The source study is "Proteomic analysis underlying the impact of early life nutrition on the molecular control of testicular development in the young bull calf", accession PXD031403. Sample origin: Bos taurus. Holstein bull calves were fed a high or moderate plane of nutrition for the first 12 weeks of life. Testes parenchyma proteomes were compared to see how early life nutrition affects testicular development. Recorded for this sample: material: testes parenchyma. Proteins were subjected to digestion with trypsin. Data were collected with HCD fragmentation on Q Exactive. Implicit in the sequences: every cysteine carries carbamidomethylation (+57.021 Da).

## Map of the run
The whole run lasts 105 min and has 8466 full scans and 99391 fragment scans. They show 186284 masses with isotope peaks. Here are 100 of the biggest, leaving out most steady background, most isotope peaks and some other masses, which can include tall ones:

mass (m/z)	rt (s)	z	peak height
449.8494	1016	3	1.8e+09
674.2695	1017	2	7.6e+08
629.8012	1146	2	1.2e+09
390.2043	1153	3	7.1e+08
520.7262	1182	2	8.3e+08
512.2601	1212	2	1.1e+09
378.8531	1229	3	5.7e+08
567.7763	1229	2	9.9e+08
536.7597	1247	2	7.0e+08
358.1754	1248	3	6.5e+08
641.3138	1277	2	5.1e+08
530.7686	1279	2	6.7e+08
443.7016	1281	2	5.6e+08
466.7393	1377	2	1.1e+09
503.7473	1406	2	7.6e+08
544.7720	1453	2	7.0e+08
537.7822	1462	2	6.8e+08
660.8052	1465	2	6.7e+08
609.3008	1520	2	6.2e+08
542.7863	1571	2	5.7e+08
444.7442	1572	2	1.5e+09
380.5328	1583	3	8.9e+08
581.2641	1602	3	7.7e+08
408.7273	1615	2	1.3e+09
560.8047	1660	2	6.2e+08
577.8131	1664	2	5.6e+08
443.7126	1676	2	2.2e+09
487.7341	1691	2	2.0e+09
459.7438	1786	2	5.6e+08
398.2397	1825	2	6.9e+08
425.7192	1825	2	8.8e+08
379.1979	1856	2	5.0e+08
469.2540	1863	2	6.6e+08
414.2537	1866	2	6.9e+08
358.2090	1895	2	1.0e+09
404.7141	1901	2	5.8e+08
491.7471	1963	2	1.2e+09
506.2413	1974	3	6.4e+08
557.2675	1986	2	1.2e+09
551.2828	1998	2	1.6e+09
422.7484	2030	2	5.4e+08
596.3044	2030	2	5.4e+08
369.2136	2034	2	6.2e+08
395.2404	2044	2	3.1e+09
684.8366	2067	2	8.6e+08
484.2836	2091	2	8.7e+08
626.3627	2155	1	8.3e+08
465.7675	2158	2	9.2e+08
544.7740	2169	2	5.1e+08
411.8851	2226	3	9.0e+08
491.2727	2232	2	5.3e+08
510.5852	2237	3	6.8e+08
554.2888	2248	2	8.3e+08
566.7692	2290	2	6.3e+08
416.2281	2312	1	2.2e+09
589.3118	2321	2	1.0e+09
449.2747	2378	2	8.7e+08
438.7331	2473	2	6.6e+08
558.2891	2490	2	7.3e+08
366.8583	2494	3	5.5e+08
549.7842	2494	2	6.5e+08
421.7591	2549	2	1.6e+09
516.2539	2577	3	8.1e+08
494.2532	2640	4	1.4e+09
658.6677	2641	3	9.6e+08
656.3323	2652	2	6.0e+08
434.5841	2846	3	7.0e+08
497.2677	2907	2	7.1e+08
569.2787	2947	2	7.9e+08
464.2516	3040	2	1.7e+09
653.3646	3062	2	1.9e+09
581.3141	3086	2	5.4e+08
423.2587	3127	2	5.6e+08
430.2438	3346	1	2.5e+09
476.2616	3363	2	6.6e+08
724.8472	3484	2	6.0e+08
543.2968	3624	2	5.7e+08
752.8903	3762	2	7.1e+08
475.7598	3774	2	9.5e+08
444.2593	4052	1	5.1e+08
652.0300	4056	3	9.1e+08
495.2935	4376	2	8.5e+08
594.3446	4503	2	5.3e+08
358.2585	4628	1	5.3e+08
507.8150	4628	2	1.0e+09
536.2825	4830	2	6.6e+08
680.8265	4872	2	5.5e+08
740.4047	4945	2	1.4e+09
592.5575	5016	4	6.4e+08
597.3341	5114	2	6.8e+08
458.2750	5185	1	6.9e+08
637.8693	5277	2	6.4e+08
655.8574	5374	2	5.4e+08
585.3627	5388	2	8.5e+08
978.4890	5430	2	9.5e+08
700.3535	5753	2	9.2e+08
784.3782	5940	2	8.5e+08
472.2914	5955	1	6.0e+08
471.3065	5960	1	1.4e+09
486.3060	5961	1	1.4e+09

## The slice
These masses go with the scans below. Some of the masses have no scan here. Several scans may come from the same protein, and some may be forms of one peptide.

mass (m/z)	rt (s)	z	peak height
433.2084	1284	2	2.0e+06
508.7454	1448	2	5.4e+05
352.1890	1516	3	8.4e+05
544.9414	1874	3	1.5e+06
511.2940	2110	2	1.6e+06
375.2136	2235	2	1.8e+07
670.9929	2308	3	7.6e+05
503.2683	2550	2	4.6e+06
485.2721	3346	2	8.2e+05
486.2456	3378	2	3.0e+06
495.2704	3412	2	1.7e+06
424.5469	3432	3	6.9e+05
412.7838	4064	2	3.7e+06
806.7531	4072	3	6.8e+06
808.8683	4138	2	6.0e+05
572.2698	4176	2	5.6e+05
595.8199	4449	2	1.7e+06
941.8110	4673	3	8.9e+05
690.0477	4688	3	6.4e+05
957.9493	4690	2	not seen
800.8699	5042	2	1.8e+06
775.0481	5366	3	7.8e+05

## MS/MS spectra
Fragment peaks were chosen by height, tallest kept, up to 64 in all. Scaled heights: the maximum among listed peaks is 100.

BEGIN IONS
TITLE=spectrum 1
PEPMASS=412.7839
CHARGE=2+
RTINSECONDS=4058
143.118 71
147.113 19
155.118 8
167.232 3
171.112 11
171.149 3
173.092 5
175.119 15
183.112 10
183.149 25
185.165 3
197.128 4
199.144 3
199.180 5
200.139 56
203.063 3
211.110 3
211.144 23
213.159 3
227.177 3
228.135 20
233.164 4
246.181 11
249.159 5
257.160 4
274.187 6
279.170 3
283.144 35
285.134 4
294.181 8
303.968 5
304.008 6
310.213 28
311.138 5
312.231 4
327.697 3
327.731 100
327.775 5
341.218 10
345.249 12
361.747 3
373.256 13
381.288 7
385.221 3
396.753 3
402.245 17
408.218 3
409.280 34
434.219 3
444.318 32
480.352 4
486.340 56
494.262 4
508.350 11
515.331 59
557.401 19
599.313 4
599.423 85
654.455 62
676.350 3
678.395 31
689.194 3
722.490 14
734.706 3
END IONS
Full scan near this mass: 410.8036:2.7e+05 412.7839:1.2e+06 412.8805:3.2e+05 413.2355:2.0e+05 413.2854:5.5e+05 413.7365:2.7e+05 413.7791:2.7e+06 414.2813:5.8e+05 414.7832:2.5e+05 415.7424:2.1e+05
Peptide matches:
1) GIPLVVVK (0.98)
From: Endoplasmic reticulum aminopeptidase 2 (ERAP2, A6QPT7)
Fragment assignments:
a2	143.118
y1	147.113
b2	171.112
y2	246.181
internal-PLV	310.213
y6^2+	327.731
y3	345.249
internal-PLVV	409.280
y4	444.318
internal-PLVVV	508.350
y5	557.401
y6	654.455

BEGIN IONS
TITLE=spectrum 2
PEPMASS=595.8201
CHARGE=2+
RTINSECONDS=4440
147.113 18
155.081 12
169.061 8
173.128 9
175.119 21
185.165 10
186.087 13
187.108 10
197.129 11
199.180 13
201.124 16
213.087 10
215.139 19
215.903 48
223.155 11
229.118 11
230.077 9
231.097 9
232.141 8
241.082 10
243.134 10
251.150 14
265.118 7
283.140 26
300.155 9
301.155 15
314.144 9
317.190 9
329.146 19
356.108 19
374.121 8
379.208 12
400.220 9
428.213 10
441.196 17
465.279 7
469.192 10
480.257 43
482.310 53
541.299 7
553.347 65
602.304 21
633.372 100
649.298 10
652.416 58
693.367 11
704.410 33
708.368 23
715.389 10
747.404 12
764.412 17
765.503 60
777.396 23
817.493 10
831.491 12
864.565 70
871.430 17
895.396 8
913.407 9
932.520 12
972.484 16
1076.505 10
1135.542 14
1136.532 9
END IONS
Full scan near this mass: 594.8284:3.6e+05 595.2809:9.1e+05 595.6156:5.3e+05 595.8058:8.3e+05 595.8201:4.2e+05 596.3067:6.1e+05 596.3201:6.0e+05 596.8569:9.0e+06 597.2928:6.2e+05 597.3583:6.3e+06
Peptide matches:
1) GQQLAWNFVK (0.90)
From: Endoplasmic reticulum aminopeptidase 2 (ERAP2, A6QPT7)
Fragment assignments:
y1	147.113
b2-NH3	169.061
b2	186.087
b3	314.144
b5-H2O	480.257
y5	693.367
y6	764.412
Probably mixed in: EEDLAPFTLR, 2+, precursor 595.81. Ions: y1 175.119, b3 374.121, y5 633.372, y6 704.410, y7 817.493, y8 932.520

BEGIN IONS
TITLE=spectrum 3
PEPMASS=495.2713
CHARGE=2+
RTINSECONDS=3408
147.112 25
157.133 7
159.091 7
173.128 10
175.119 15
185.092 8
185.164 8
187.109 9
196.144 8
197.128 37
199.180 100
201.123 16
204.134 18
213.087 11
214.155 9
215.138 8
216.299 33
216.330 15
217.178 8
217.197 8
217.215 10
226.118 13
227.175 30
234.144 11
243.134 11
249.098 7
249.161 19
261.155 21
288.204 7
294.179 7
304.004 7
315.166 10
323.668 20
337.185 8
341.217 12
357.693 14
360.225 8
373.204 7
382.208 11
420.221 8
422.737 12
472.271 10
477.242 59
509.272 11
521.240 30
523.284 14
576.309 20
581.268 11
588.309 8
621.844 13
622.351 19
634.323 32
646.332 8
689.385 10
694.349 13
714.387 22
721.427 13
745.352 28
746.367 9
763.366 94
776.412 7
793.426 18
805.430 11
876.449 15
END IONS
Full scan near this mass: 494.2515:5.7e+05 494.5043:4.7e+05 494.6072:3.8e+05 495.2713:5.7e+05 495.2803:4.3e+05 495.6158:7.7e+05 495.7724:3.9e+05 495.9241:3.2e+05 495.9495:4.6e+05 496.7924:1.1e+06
Peptide matches:
1) LIELGMEGK (0.99)
From: Endoplasmic reticulum aminopeptidase 2 (ERAP2, A6QPT7)
Fragment assignments:
y1	147.112
y2-NH3	187.109
a2	199.180
y2	204.134
b2	227.175
y3-H2O	315.166
y5	521.240
y6	634.323
y7-H2O	745.352
y7	763.366
y8	876.449
Probably mixed in: QIGVEHVVVYVNK, 3+, precursor 495.28. Ions: y2 261.155, y3 360.225, y4 523.284, y5 622.351, y6 721.427

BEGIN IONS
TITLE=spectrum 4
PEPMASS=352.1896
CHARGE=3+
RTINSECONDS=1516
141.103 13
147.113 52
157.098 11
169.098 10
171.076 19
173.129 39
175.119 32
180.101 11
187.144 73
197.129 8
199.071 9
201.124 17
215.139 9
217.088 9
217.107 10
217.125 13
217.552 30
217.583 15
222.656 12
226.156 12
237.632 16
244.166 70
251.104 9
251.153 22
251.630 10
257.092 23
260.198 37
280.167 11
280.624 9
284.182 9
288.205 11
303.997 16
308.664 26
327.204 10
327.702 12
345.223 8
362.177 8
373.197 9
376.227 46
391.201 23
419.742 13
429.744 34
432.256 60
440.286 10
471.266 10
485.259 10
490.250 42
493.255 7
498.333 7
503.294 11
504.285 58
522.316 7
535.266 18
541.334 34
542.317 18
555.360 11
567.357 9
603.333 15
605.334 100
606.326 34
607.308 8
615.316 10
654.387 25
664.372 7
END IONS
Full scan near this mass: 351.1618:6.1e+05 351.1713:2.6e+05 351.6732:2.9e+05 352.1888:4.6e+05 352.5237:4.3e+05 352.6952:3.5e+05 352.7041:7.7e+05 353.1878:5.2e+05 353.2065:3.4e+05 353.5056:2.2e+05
Peptide matches:
1) ESSPSHGLLK (0.99)
From: Deubiquitinating protein VCPIP1 (VCPIP1, E1BCH9)
Fragment assignments:
y1	147.113
y3^2+	187.144
b2-H2O	199.071
y7^3+	251.153
y2	260.198
y8^3+	280.167
y5^2+	284.182
y6^2+	327.702
y7^2+	376.227
y8^2+	419.742
y5	567.357
y6	654.387

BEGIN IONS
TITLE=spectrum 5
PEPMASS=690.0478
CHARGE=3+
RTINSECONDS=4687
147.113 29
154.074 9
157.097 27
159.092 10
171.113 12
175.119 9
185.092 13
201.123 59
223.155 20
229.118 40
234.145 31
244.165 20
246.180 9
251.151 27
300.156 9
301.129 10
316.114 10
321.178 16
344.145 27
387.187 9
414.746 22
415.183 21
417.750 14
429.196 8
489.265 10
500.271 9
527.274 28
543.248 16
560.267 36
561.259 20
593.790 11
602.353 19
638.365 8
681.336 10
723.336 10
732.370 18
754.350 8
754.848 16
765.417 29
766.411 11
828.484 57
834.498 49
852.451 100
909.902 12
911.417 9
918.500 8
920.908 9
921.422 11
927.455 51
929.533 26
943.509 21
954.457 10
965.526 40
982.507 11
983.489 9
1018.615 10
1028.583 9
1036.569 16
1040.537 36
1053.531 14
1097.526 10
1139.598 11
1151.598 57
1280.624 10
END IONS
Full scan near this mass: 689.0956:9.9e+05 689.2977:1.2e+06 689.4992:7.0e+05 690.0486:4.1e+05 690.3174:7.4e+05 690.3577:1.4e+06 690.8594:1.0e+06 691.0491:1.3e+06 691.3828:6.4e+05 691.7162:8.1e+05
Peptide matches:
1) DVIREGAGELVTPDASVLVK (0.90)
From: Inactive peptidyl-prolyl cis-trans isomerase FKBP6 (FKBP6, A6QQ71)
Fragment assignments:
y1	147.113
y2	246.180
y8^2+	414.746
y8	828.484
b9	927.455
y9	929.533
y10	1028.583
b10	1040.537
b11	1139.598

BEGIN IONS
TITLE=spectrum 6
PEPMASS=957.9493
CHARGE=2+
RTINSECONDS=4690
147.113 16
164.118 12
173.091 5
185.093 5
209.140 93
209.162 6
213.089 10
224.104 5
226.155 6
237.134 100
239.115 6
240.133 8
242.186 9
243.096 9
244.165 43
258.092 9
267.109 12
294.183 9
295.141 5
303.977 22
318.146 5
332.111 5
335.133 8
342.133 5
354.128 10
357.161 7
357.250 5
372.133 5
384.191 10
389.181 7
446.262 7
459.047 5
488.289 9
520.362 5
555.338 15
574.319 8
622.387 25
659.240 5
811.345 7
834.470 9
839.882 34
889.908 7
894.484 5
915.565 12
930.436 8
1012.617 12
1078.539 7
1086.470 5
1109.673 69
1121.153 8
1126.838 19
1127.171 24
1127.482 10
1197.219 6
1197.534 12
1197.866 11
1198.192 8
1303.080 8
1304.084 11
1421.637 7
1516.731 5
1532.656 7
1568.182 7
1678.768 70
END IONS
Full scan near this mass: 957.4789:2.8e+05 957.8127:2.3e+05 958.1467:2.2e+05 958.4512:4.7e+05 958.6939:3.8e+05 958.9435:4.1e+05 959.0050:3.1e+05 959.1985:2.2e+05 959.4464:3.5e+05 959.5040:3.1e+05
Peptide matches:
1) HVPCVEDEDFIQALDK (0.90)
From: Regulator of nonsense transcripts 2 (UPF2, A0A3Q1LRF2)
Fragment assignments:
y1	147.113
a2	209.140
b2	237.134
internal-VPC	357.161
y4	446.262
y5	574.319
y7	834.470
y14^2+	839.882
y9	1078.539
y14	1678.768

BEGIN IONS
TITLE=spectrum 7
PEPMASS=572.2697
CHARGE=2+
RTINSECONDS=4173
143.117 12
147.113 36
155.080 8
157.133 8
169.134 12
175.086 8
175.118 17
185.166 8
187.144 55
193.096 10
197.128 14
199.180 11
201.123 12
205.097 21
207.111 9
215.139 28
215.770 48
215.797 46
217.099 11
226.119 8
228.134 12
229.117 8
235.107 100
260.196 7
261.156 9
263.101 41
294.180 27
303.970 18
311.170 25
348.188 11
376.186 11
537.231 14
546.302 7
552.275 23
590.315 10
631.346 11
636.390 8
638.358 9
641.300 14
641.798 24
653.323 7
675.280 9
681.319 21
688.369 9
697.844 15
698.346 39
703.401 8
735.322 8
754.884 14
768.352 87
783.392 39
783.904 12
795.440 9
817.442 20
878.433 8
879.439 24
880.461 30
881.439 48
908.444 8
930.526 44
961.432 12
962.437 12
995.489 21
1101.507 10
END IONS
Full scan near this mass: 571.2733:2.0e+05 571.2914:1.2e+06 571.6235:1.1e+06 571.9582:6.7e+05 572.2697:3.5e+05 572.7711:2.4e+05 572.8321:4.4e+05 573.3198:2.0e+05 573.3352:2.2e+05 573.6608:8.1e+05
Peptide matches:
1) DFLSEETFR (0.99)
From: Endoplasmic reticulum aminopeptidase 2 (ERAP2, A6QPT7)
Fragment assignments:
y1	175.118
a2	235.107
b2	263.101
a3	348.188
b3	376.186
y4	552.275
y5	681.319
y6	768.352
y7	881.439
Probably mixed in: TILNLEISNK, 2+, precursor 572.83. Ions: y1 147.113, b2 215.139, y2 261.156, y5 590.315, y6 703.401, y7 817.442, y8 930.526

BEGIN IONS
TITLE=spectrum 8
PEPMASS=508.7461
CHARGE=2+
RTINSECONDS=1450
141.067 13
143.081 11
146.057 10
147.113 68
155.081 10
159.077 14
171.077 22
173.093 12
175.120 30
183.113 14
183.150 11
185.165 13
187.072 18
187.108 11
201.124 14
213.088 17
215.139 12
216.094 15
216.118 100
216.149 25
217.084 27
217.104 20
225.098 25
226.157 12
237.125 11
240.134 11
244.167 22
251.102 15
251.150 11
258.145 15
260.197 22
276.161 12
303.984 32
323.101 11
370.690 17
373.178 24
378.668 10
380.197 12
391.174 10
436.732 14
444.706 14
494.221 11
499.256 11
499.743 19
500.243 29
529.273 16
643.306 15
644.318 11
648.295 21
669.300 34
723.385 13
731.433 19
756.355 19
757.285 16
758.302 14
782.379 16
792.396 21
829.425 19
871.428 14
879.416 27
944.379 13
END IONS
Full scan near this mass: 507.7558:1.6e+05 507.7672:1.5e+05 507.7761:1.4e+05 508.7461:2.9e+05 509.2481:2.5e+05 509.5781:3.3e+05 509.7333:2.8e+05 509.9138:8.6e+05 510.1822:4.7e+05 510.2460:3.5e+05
Peptide matches:
1) HSDGSLCIK (0.95)
From: Signal recognition particle 9 kDa protein (SRP9, A0ABI0NJT4)
Fragment assignments:
y1	147.113
b2	225.098
y2	260.197
p-H2O^2+	499.743
b7	757.285
y7	792.396
y8	879.416

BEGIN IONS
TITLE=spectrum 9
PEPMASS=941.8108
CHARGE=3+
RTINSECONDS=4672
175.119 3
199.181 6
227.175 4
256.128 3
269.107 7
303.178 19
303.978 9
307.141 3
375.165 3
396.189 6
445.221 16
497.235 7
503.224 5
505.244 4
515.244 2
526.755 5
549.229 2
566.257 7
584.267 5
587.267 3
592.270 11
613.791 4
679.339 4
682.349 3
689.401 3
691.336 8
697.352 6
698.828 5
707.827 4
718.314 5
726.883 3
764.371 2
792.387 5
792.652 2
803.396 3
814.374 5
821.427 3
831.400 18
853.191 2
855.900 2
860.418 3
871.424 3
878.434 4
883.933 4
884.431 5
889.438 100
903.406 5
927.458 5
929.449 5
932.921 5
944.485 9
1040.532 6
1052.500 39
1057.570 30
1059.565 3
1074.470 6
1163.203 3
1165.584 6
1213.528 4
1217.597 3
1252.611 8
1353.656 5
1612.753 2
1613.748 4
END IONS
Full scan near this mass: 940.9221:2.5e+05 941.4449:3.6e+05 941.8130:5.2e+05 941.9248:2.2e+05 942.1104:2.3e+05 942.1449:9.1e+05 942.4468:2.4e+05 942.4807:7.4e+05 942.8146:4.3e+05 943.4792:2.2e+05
Peptide matches:
1) IIPYNQSQLPGTSATSLYPTVSSDQR (0.99)
From: Uncharacterized protein (IFI16, A0A3Q1MUY5)
Fragment assignments:
y1	175.119
a2	199.181
b2	227.175
internal-PGT	256.128
y2	303.178
internal-PYN	375.165
y8^2+	445.221
internal-PYNQ	503.224
internal-PGTSAT	515.244
y9^2+	526.755
internal-PTVSSD	587.267
y5	592.270
y6	691.336
internal-PYNQSQ	718.314
y7	792.387
y8-H2O	871.424
y17^2+	883.933
y17^2+ iso1	884.431
y8	889.438
b8-NH3	927.458
b8	944.485
b9-NH3	1040.532
y9	1052.500
b9	1057.570
y10	1165.584
y11	1252.611
y12	1353.656

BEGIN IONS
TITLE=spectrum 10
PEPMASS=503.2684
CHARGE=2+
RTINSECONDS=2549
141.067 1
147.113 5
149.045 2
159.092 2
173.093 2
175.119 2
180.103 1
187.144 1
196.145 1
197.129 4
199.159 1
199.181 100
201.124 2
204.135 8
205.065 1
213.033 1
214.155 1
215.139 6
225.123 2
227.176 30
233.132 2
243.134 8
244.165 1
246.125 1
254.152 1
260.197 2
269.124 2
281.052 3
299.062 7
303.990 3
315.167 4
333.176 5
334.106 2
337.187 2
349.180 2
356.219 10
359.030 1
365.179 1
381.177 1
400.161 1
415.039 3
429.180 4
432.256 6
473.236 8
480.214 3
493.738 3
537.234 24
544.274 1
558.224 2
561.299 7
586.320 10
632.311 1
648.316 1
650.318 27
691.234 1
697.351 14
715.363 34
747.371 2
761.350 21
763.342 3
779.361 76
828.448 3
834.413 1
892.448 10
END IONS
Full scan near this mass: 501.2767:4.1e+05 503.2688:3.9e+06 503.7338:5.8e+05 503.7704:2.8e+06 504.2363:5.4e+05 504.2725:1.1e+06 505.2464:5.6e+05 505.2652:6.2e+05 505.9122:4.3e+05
Against scan 3, the neutral mass is about 15.99 Da heavier. Shared peaks include that scan's b2, y1 and y2. Shifted by that mass: that scan's y5 to 537.234, y6 to 650.318, y7 to 779.361, y8 to 892.448.
Peptide matches:
1) LIELGM[Oxidation]EGK (0.99)
From: Endoplasmic reticulum aminopeptidase 2 (ERAP2, A6QPT7)
Fragment assignments:
y1	147.113
a2	199.181
y2	204.135
internal-GM[Oxidation]	205.065
internal-IE-CO	215.139
internal-IE-H2O	225.123
b2	227.176
internal-IE	243.134
y5^2+	269.124
y3-H2O	315.167
y3	333.176
internal-GM[Oxidation]E	334.106
b3	356.219
y7-H2O^2+	381.177
y5-CH4SO	473.236
y4	480.214
y5	537.234
y6-CH4SO	586.320
y6-H2O	632.311
y6	650.318
y7-CH4SO	715.363
y7-H2O	761.350
y7	779.361
y8-CH4SO	828.448
y8	892.448

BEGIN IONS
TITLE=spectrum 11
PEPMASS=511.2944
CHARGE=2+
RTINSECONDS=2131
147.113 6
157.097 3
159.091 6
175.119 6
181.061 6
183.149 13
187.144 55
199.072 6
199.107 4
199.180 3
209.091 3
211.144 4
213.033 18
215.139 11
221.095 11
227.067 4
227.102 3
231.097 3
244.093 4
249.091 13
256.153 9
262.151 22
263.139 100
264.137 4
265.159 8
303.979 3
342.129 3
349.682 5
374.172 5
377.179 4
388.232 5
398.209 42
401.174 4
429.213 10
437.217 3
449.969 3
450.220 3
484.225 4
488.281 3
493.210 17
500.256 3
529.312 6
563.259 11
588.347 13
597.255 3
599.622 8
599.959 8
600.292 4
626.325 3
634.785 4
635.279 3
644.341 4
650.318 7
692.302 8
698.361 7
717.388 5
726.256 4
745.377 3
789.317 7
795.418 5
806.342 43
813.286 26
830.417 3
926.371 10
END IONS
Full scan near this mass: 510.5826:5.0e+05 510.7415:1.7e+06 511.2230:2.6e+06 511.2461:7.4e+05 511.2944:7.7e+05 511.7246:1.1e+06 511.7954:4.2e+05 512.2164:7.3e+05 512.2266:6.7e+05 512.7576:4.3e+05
Peptide matches:
1) LLPPTPNNR (0.90)
From: Collagen alpha-1(VI) chain (COL6A1, E1BI98)
Fragment assignments:
y1	175.119
a2	199.180
y6^2+	349.682
y7^2+	398.209
y4	500.256
y6	698.361
y7	795.418

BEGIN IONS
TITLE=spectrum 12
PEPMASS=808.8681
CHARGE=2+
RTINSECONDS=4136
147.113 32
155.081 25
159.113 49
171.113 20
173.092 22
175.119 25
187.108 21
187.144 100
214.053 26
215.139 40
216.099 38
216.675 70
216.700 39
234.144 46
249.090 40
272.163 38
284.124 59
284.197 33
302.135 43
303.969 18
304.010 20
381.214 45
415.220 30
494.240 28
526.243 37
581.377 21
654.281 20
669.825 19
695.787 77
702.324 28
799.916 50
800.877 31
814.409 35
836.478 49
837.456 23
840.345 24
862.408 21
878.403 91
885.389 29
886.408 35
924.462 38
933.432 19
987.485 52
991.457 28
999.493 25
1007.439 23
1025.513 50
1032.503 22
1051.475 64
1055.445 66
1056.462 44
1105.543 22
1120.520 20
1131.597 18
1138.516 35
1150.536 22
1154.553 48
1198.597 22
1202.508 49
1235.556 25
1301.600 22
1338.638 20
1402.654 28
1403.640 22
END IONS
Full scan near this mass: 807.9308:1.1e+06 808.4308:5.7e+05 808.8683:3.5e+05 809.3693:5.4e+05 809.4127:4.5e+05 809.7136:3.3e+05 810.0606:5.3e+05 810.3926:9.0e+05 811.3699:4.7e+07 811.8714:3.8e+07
Peptide matches:
1) ATELFSQWM[Oxidation]ESSGK (0.99)
From: Endoplasmic reticulum aminopeptidase 2 (ERAP2, A6QPT7)
Fragment assignments:
y1	147.113
b2-H2O	155.081
b2	173.092
y2-NH3	187.108
b3-H2O	284.124
b3	302.135
b4	415.220
y6	654.281
y7	840.345
y9	1055.445
y10-CH4SO	1138.516
y10	1202.508

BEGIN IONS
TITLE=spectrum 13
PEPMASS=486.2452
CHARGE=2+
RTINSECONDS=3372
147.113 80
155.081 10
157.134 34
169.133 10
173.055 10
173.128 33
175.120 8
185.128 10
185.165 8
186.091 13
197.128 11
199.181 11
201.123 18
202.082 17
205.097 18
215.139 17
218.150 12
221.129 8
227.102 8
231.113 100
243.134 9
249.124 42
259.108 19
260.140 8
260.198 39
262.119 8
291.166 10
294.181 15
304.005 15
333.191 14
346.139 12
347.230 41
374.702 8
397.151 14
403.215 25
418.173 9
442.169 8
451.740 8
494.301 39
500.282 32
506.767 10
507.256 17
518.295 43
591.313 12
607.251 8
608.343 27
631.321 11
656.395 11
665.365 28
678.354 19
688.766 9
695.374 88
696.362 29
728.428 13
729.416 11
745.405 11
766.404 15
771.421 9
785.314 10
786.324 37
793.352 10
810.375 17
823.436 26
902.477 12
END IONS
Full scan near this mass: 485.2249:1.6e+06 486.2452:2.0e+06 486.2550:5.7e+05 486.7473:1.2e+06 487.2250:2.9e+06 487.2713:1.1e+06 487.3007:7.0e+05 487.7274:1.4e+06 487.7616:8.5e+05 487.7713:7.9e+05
Peptide matches:
1) EFSNFSIK (0.99)
From: Uncharacterized protein (IFI16, A0A3Q1MUY5)
Fragment assignments:
y1	147.113
a2	249.124
b2-H2O	259.108
y2	260.198
b3-H2O	346.139
y3	347.230
y4	494.301
y5-NH3	591.313
b5-H2O	607.251
y5	608.343
y6-NH3	678.354
y6	695.374
Probably mixed in: FGTFGGLGSK, 2+, precursor 485.75. Ions: b2 205.097, y3 291.166, y6 518.295, y7 665.365, y9 823.436

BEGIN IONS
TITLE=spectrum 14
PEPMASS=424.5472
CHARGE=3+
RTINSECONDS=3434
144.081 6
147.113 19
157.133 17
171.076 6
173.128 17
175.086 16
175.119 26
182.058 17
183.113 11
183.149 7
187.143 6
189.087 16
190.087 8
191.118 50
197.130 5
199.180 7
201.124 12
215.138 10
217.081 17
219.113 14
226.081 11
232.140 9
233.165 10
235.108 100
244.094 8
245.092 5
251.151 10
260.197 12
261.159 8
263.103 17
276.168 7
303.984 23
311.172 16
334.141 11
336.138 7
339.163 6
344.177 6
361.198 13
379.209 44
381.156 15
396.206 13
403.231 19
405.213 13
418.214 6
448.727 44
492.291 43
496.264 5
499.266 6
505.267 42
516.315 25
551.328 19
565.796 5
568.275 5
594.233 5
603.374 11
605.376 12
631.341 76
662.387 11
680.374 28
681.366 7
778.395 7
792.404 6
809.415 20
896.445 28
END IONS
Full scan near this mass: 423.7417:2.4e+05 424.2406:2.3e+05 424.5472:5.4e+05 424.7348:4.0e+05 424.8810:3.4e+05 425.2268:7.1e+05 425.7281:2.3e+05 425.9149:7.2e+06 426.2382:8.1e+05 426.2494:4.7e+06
Compared with scan 7, this peptide measures about 128.09 Da heavier. The peaks in common include that scan's b2. Moved by the same mass: that scan's y4 to 680.374 (y5 here), y5 to 809.415 (y6 here), y6 to 896.445 (y7 here).
Peptide matches:
1) DFLSEETFRK (0.99)
From: Endoplasmic reticulum aminopeptidase 2 (ERAP2, A6QPT7)
Fragment assignments:
y1	147.113
a2	235.108
b2-H2O	245.092
b2	263.103
y4^2+	276.168
y6-H2O^2+	396.206
y6^2+	405.213
y7^2+	448.727
y8-H2O^2+	496.264
y8^2+	505.267
y4	551.328
y5	680.374
y6	809.415
y7	896.445
Probably mixed in: AFDIIDR, 2+, precursor 425.23. Ions: y1 175.119, b2 219.113, b3 334.141, y3 403.231, y4 516.315, y5 631.341

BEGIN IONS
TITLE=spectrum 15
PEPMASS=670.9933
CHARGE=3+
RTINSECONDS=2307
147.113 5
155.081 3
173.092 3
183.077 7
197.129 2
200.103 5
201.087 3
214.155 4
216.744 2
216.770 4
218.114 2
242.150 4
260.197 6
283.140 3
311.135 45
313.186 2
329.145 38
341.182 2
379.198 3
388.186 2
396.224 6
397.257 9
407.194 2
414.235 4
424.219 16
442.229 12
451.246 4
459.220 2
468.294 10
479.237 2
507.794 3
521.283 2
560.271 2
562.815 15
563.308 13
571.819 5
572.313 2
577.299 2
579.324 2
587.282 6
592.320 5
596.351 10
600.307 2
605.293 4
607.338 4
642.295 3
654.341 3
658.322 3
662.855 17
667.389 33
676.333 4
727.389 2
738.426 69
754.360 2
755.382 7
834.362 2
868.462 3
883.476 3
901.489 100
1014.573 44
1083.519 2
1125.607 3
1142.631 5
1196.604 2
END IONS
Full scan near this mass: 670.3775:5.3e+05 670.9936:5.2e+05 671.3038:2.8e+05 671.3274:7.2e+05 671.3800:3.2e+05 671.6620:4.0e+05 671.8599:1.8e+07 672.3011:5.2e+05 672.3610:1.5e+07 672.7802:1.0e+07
Peptide matches: unassigned
Several fragments fit a peptide of similar m/z: EAQLYAAQAHLK, 2+, precursor 671.86. Ions: y1 147.113, b2 201.087, y2 260.197, b3 329.145, y3 397.257, b4 442.229, y4 468.294, y5 596.351, b5 605.293, y6 667.389, b6 676.333, y7 738.426, y8 901.489, y9 1014.573, b10 1083.519, y10 1142.631, b11 1196.604

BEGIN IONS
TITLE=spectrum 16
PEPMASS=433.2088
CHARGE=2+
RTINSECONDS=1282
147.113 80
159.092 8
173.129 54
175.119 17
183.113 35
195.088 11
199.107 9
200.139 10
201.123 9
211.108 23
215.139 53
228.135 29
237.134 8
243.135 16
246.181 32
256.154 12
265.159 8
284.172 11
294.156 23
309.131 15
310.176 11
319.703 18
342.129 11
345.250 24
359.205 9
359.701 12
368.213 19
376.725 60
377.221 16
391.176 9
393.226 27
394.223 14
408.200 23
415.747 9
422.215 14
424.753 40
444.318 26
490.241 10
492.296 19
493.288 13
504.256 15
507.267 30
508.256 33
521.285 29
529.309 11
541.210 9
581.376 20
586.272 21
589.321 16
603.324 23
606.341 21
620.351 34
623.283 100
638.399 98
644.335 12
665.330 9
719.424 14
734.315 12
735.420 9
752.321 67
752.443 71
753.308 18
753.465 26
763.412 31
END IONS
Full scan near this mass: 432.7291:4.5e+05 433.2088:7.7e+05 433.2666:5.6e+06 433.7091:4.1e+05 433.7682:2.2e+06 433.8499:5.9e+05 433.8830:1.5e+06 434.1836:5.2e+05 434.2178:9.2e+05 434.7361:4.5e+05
Peptide matches:
1) IEDMTTR (0.99)
From: Uncharacterized protein (IFI16, A0A3Q1MUY5)
Fragment assignments:
y1	175.119
a2	215.139
b2	243.135
y3-H2O	359.205
y4-H2O	490.241
y4	508.256
y5	623.283
y6-H2O	734.315
y6	752.321
Probably mixed in: LNGHVVVK, 2+, precursor 433.27. Ions: y1 147.113, b2 228.135, y2 246.181, y3 345.250, b4 422.215, y4 444.318, b5 521.285, y5 581.376, b6 620.351, y6 638.399, b7 719.424, y7 752.443

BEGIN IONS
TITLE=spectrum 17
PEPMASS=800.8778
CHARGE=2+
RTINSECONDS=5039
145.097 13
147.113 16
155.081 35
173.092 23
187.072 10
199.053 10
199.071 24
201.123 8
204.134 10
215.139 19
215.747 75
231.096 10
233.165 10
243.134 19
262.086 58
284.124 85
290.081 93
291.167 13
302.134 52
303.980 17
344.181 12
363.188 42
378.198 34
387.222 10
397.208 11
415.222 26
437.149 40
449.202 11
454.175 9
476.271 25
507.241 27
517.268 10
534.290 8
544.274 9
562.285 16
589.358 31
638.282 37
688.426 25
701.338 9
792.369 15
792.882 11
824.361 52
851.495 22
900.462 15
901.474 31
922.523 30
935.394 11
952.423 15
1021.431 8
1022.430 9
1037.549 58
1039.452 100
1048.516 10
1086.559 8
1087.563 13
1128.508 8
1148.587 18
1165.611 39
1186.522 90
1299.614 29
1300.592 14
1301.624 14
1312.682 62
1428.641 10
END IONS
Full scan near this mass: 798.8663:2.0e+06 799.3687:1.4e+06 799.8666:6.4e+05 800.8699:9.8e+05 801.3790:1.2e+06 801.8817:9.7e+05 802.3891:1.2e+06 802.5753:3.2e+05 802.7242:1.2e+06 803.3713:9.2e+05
Compared with scan 12, this peptide measures about 15.98 Da lighter. Recurring here: that scan's b2, b3, b4 and y1. Shifted by that mass: that scan's y7 to 824.361, y9 to 1039.452, y10 to 1186.522.
Peptide matches:
1) ATELFSQWMESSGK (0.90)
From: Endoplasmic reticulum aminopeptidase 2 (ERAP2, A6QPT7)
Fragment assignments:
a2	145.097
y1	147.113
b2-H2O	155.081
b2	173.092
y2	204.134
internal-EL-CO	215.139
internal-TE	231.096
internal-EL	243.134
b3-H2O	284.124
y3	291.167
b3	302.134
internal-TEL	344.181
y4	378.198
a4	387.222
b4-H2O	397.208
b4	415.222
y5	507.241
a5	534.290
b5-H2O	544.274
b5	562.285
y6	638.282
y7	824.361
y8-NH3	935.394
y8	952.423
y9-H2O	1021.431
y9-NH3	1022.430
y9	1039.452
y10	1186.522
y11	1299.614
y12	1428.641

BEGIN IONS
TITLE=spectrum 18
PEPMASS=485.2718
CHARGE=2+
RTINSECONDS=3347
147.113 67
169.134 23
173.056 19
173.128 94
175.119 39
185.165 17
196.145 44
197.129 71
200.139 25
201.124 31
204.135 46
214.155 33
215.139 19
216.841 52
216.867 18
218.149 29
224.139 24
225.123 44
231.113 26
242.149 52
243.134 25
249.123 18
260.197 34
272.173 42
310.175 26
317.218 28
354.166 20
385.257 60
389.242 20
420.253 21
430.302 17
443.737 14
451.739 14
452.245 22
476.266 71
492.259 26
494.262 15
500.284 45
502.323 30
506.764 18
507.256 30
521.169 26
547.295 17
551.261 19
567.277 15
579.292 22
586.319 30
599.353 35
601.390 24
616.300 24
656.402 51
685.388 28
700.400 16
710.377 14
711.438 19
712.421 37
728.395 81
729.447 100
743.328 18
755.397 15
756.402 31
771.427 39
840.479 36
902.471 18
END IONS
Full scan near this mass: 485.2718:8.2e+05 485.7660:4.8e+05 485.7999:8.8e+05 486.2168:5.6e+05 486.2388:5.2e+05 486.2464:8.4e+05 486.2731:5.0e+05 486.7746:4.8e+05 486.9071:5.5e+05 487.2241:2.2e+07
Peptide matches:
1) QIEVDIPR (0.99)
From: TBC domain-containing protein kinase-like protein (TBCK, F1MSR5)
Fragment assignments:
y1	175.119
a2	214.155
b2-H2O	224.139
b2-NH3	225.123
b2	242.149
y2	272.173
b3-NH3	354.166
y3	385.257
p-H2O^2+	476.266
y4	500.284
b5-H2O	567.277
y5	599.353
y6	728.395

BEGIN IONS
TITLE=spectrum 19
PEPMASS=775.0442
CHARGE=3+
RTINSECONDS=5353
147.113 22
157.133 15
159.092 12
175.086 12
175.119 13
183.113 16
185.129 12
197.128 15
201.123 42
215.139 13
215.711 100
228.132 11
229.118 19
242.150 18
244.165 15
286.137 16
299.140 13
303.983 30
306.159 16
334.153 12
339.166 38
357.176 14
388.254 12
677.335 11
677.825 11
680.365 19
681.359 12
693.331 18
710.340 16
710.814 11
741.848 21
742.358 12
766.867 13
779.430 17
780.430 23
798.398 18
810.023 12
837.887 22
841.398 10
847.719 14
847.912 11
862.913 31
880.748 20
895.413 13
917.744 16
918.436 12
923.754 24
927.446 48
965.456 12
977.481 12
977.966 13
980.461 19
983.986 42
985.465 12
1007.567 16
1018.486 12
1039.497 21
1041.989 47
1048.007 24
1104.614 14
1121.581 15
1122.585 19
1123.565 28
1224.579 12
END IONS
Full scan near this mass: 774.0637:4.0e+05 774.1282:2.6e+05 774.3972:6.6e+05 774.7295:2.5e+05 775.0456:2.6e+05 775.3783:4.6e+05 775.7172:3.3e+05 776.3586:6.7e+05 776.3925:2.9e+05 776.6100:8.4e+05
Peptide matches:
1) EVQLEELEAGRDLMSTEAFR (0.99)
From: Galactokinase (GALK1, A6H768)
Fragment assignments:
y1	175.119
a2	201.123
b2	229.118
b3-H2O	339.166
b3	357.176
y12^2+	677.335
y6-NH3	693.331
y6	710.340
y13^2+	741.848
y14^2+	798.398
y7	841.398
y15^2+	862.913
y16-H2O^2+	918.436
y16^2+	927.446
y17^2+	983.986
y18-NH3^2+	1039.497
y18^2+	1048.007

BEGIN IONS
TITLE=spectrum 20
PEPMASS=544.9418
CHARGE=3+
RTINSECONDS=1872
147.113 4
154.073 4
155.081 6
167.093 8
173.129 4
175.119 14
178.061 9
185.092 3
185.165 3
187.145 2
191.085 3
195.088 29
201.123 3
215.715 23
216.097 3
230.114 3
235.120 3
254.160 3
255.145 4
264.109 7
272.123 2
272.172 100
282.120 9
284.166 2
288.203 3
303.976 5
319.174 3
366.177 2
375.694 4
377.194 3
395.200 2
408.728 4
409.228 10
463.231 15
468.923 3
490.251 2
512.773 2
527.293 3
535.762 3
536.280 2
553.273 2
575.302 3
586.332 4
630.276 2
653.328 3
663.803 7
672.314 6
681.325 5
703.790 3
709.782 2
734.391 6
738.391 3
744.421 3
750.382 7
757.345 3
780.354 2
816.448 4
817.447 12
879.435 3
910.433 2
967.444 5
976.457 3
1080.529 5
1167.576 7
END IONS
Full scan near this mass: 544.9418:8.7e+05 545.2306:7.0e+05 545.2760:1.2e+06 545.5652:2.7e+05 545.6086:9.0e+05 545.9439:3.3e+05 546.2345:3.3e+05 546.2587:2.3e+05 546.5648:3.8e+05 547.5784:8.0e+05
Peptide matches:
1) GHSLGTASSTPHLDPR (0.99)
From: Deubiquitinating protein VCPIP1 (VCPIP1, E1BCH9)
Fragment assignments:
a2	167.093
internal-SL-CO	173.129
y1	175.119
b2	195.088
internal-SL	201.123
internal-GTA	230.114
internal-PH	235.120
y2-H2O	254.160
y2-NH3	255.145
b3-H2O	264.109
y2	272.172
b3	282.120
y5^2+	319.174
internal-HLD	366.177
b4-H2O	377.194
b4	395.200
internal-PHLD	463.231
b6	553.273
b14-H2O^2+	672.314
b14^2+	681.325
y6	734.391
b9-H2O	780.354

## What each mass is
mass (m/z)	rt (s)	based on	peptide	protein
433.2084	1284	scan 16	IEDMTTR	IFI16
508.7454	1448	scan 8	HSDGSLCIK	SRP9
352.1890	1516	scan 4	ESSPSHGLLK	VCPIP1
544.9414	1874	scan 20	GHSLGTASSTPHLDPR	VCPIP1
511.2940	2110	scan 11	LLPPTPNNR	COL6A1
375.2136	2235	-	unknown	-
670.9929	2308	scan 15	unknown	-
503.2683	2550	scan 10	LIELGM[Oxidation]EGK	ERAP2
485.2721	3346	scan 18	QIEVDIPR	TBCK
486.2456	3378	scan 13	EFSNFSIK	IFI16
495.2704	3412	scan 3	LIELGMEGK	ERAP2
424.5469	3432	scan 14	DFLSEETFRK	ERAP2
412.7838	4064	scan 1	GIPLVVVK	ERAP2
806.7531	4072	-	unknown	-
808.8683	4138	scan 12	ATELFSQWM[Oxidation]ESSGK	ERAP2
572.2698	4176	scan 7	DFLSEETFR	ERAP2
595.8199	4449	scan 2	GQQLAWNFVK	ERAP2
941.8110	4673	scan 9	IIPYNQSQLPGTSATSLYPTVSSDQR	IFI16
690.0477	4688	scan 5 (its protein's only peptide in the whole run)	DVIREGAGELVTPDASVLVK	FKBP6 (rests on one peptide)
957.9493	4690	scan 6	HVPCVEDEDFIQALDK	UPF2
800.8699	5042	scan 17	ATELFSQWMESSGK	ERAP2
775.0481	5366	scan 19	EVQLEELEAGRDLMSTEAFR	GALK1

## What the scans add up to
- Scans 1, 2, 3, 7, 10, 12, 14 and 17: 6 peptides of Endoplasmic reticulum aminopeptidase 2 (ERAP2, A6QPT7). These scans cover residues 461-470, 540-547, 764-777, 834-842 and 862-871 of its 954 residues.
- Scans 4 and 20: 2 peptides of Deubiquitinating protein VCPIP1 (VCPIP1, E1BCH9). These scans cover residues 997-1006 and 1030-1045 of its 1223 residues.
- Scans 9, 13 and 16: 3 peptides of Uncharacterized protein (IFI16, A0A3Q1MUY5). These scans cover residues 147-172, 180-187 and 199-205 of its 467 residues.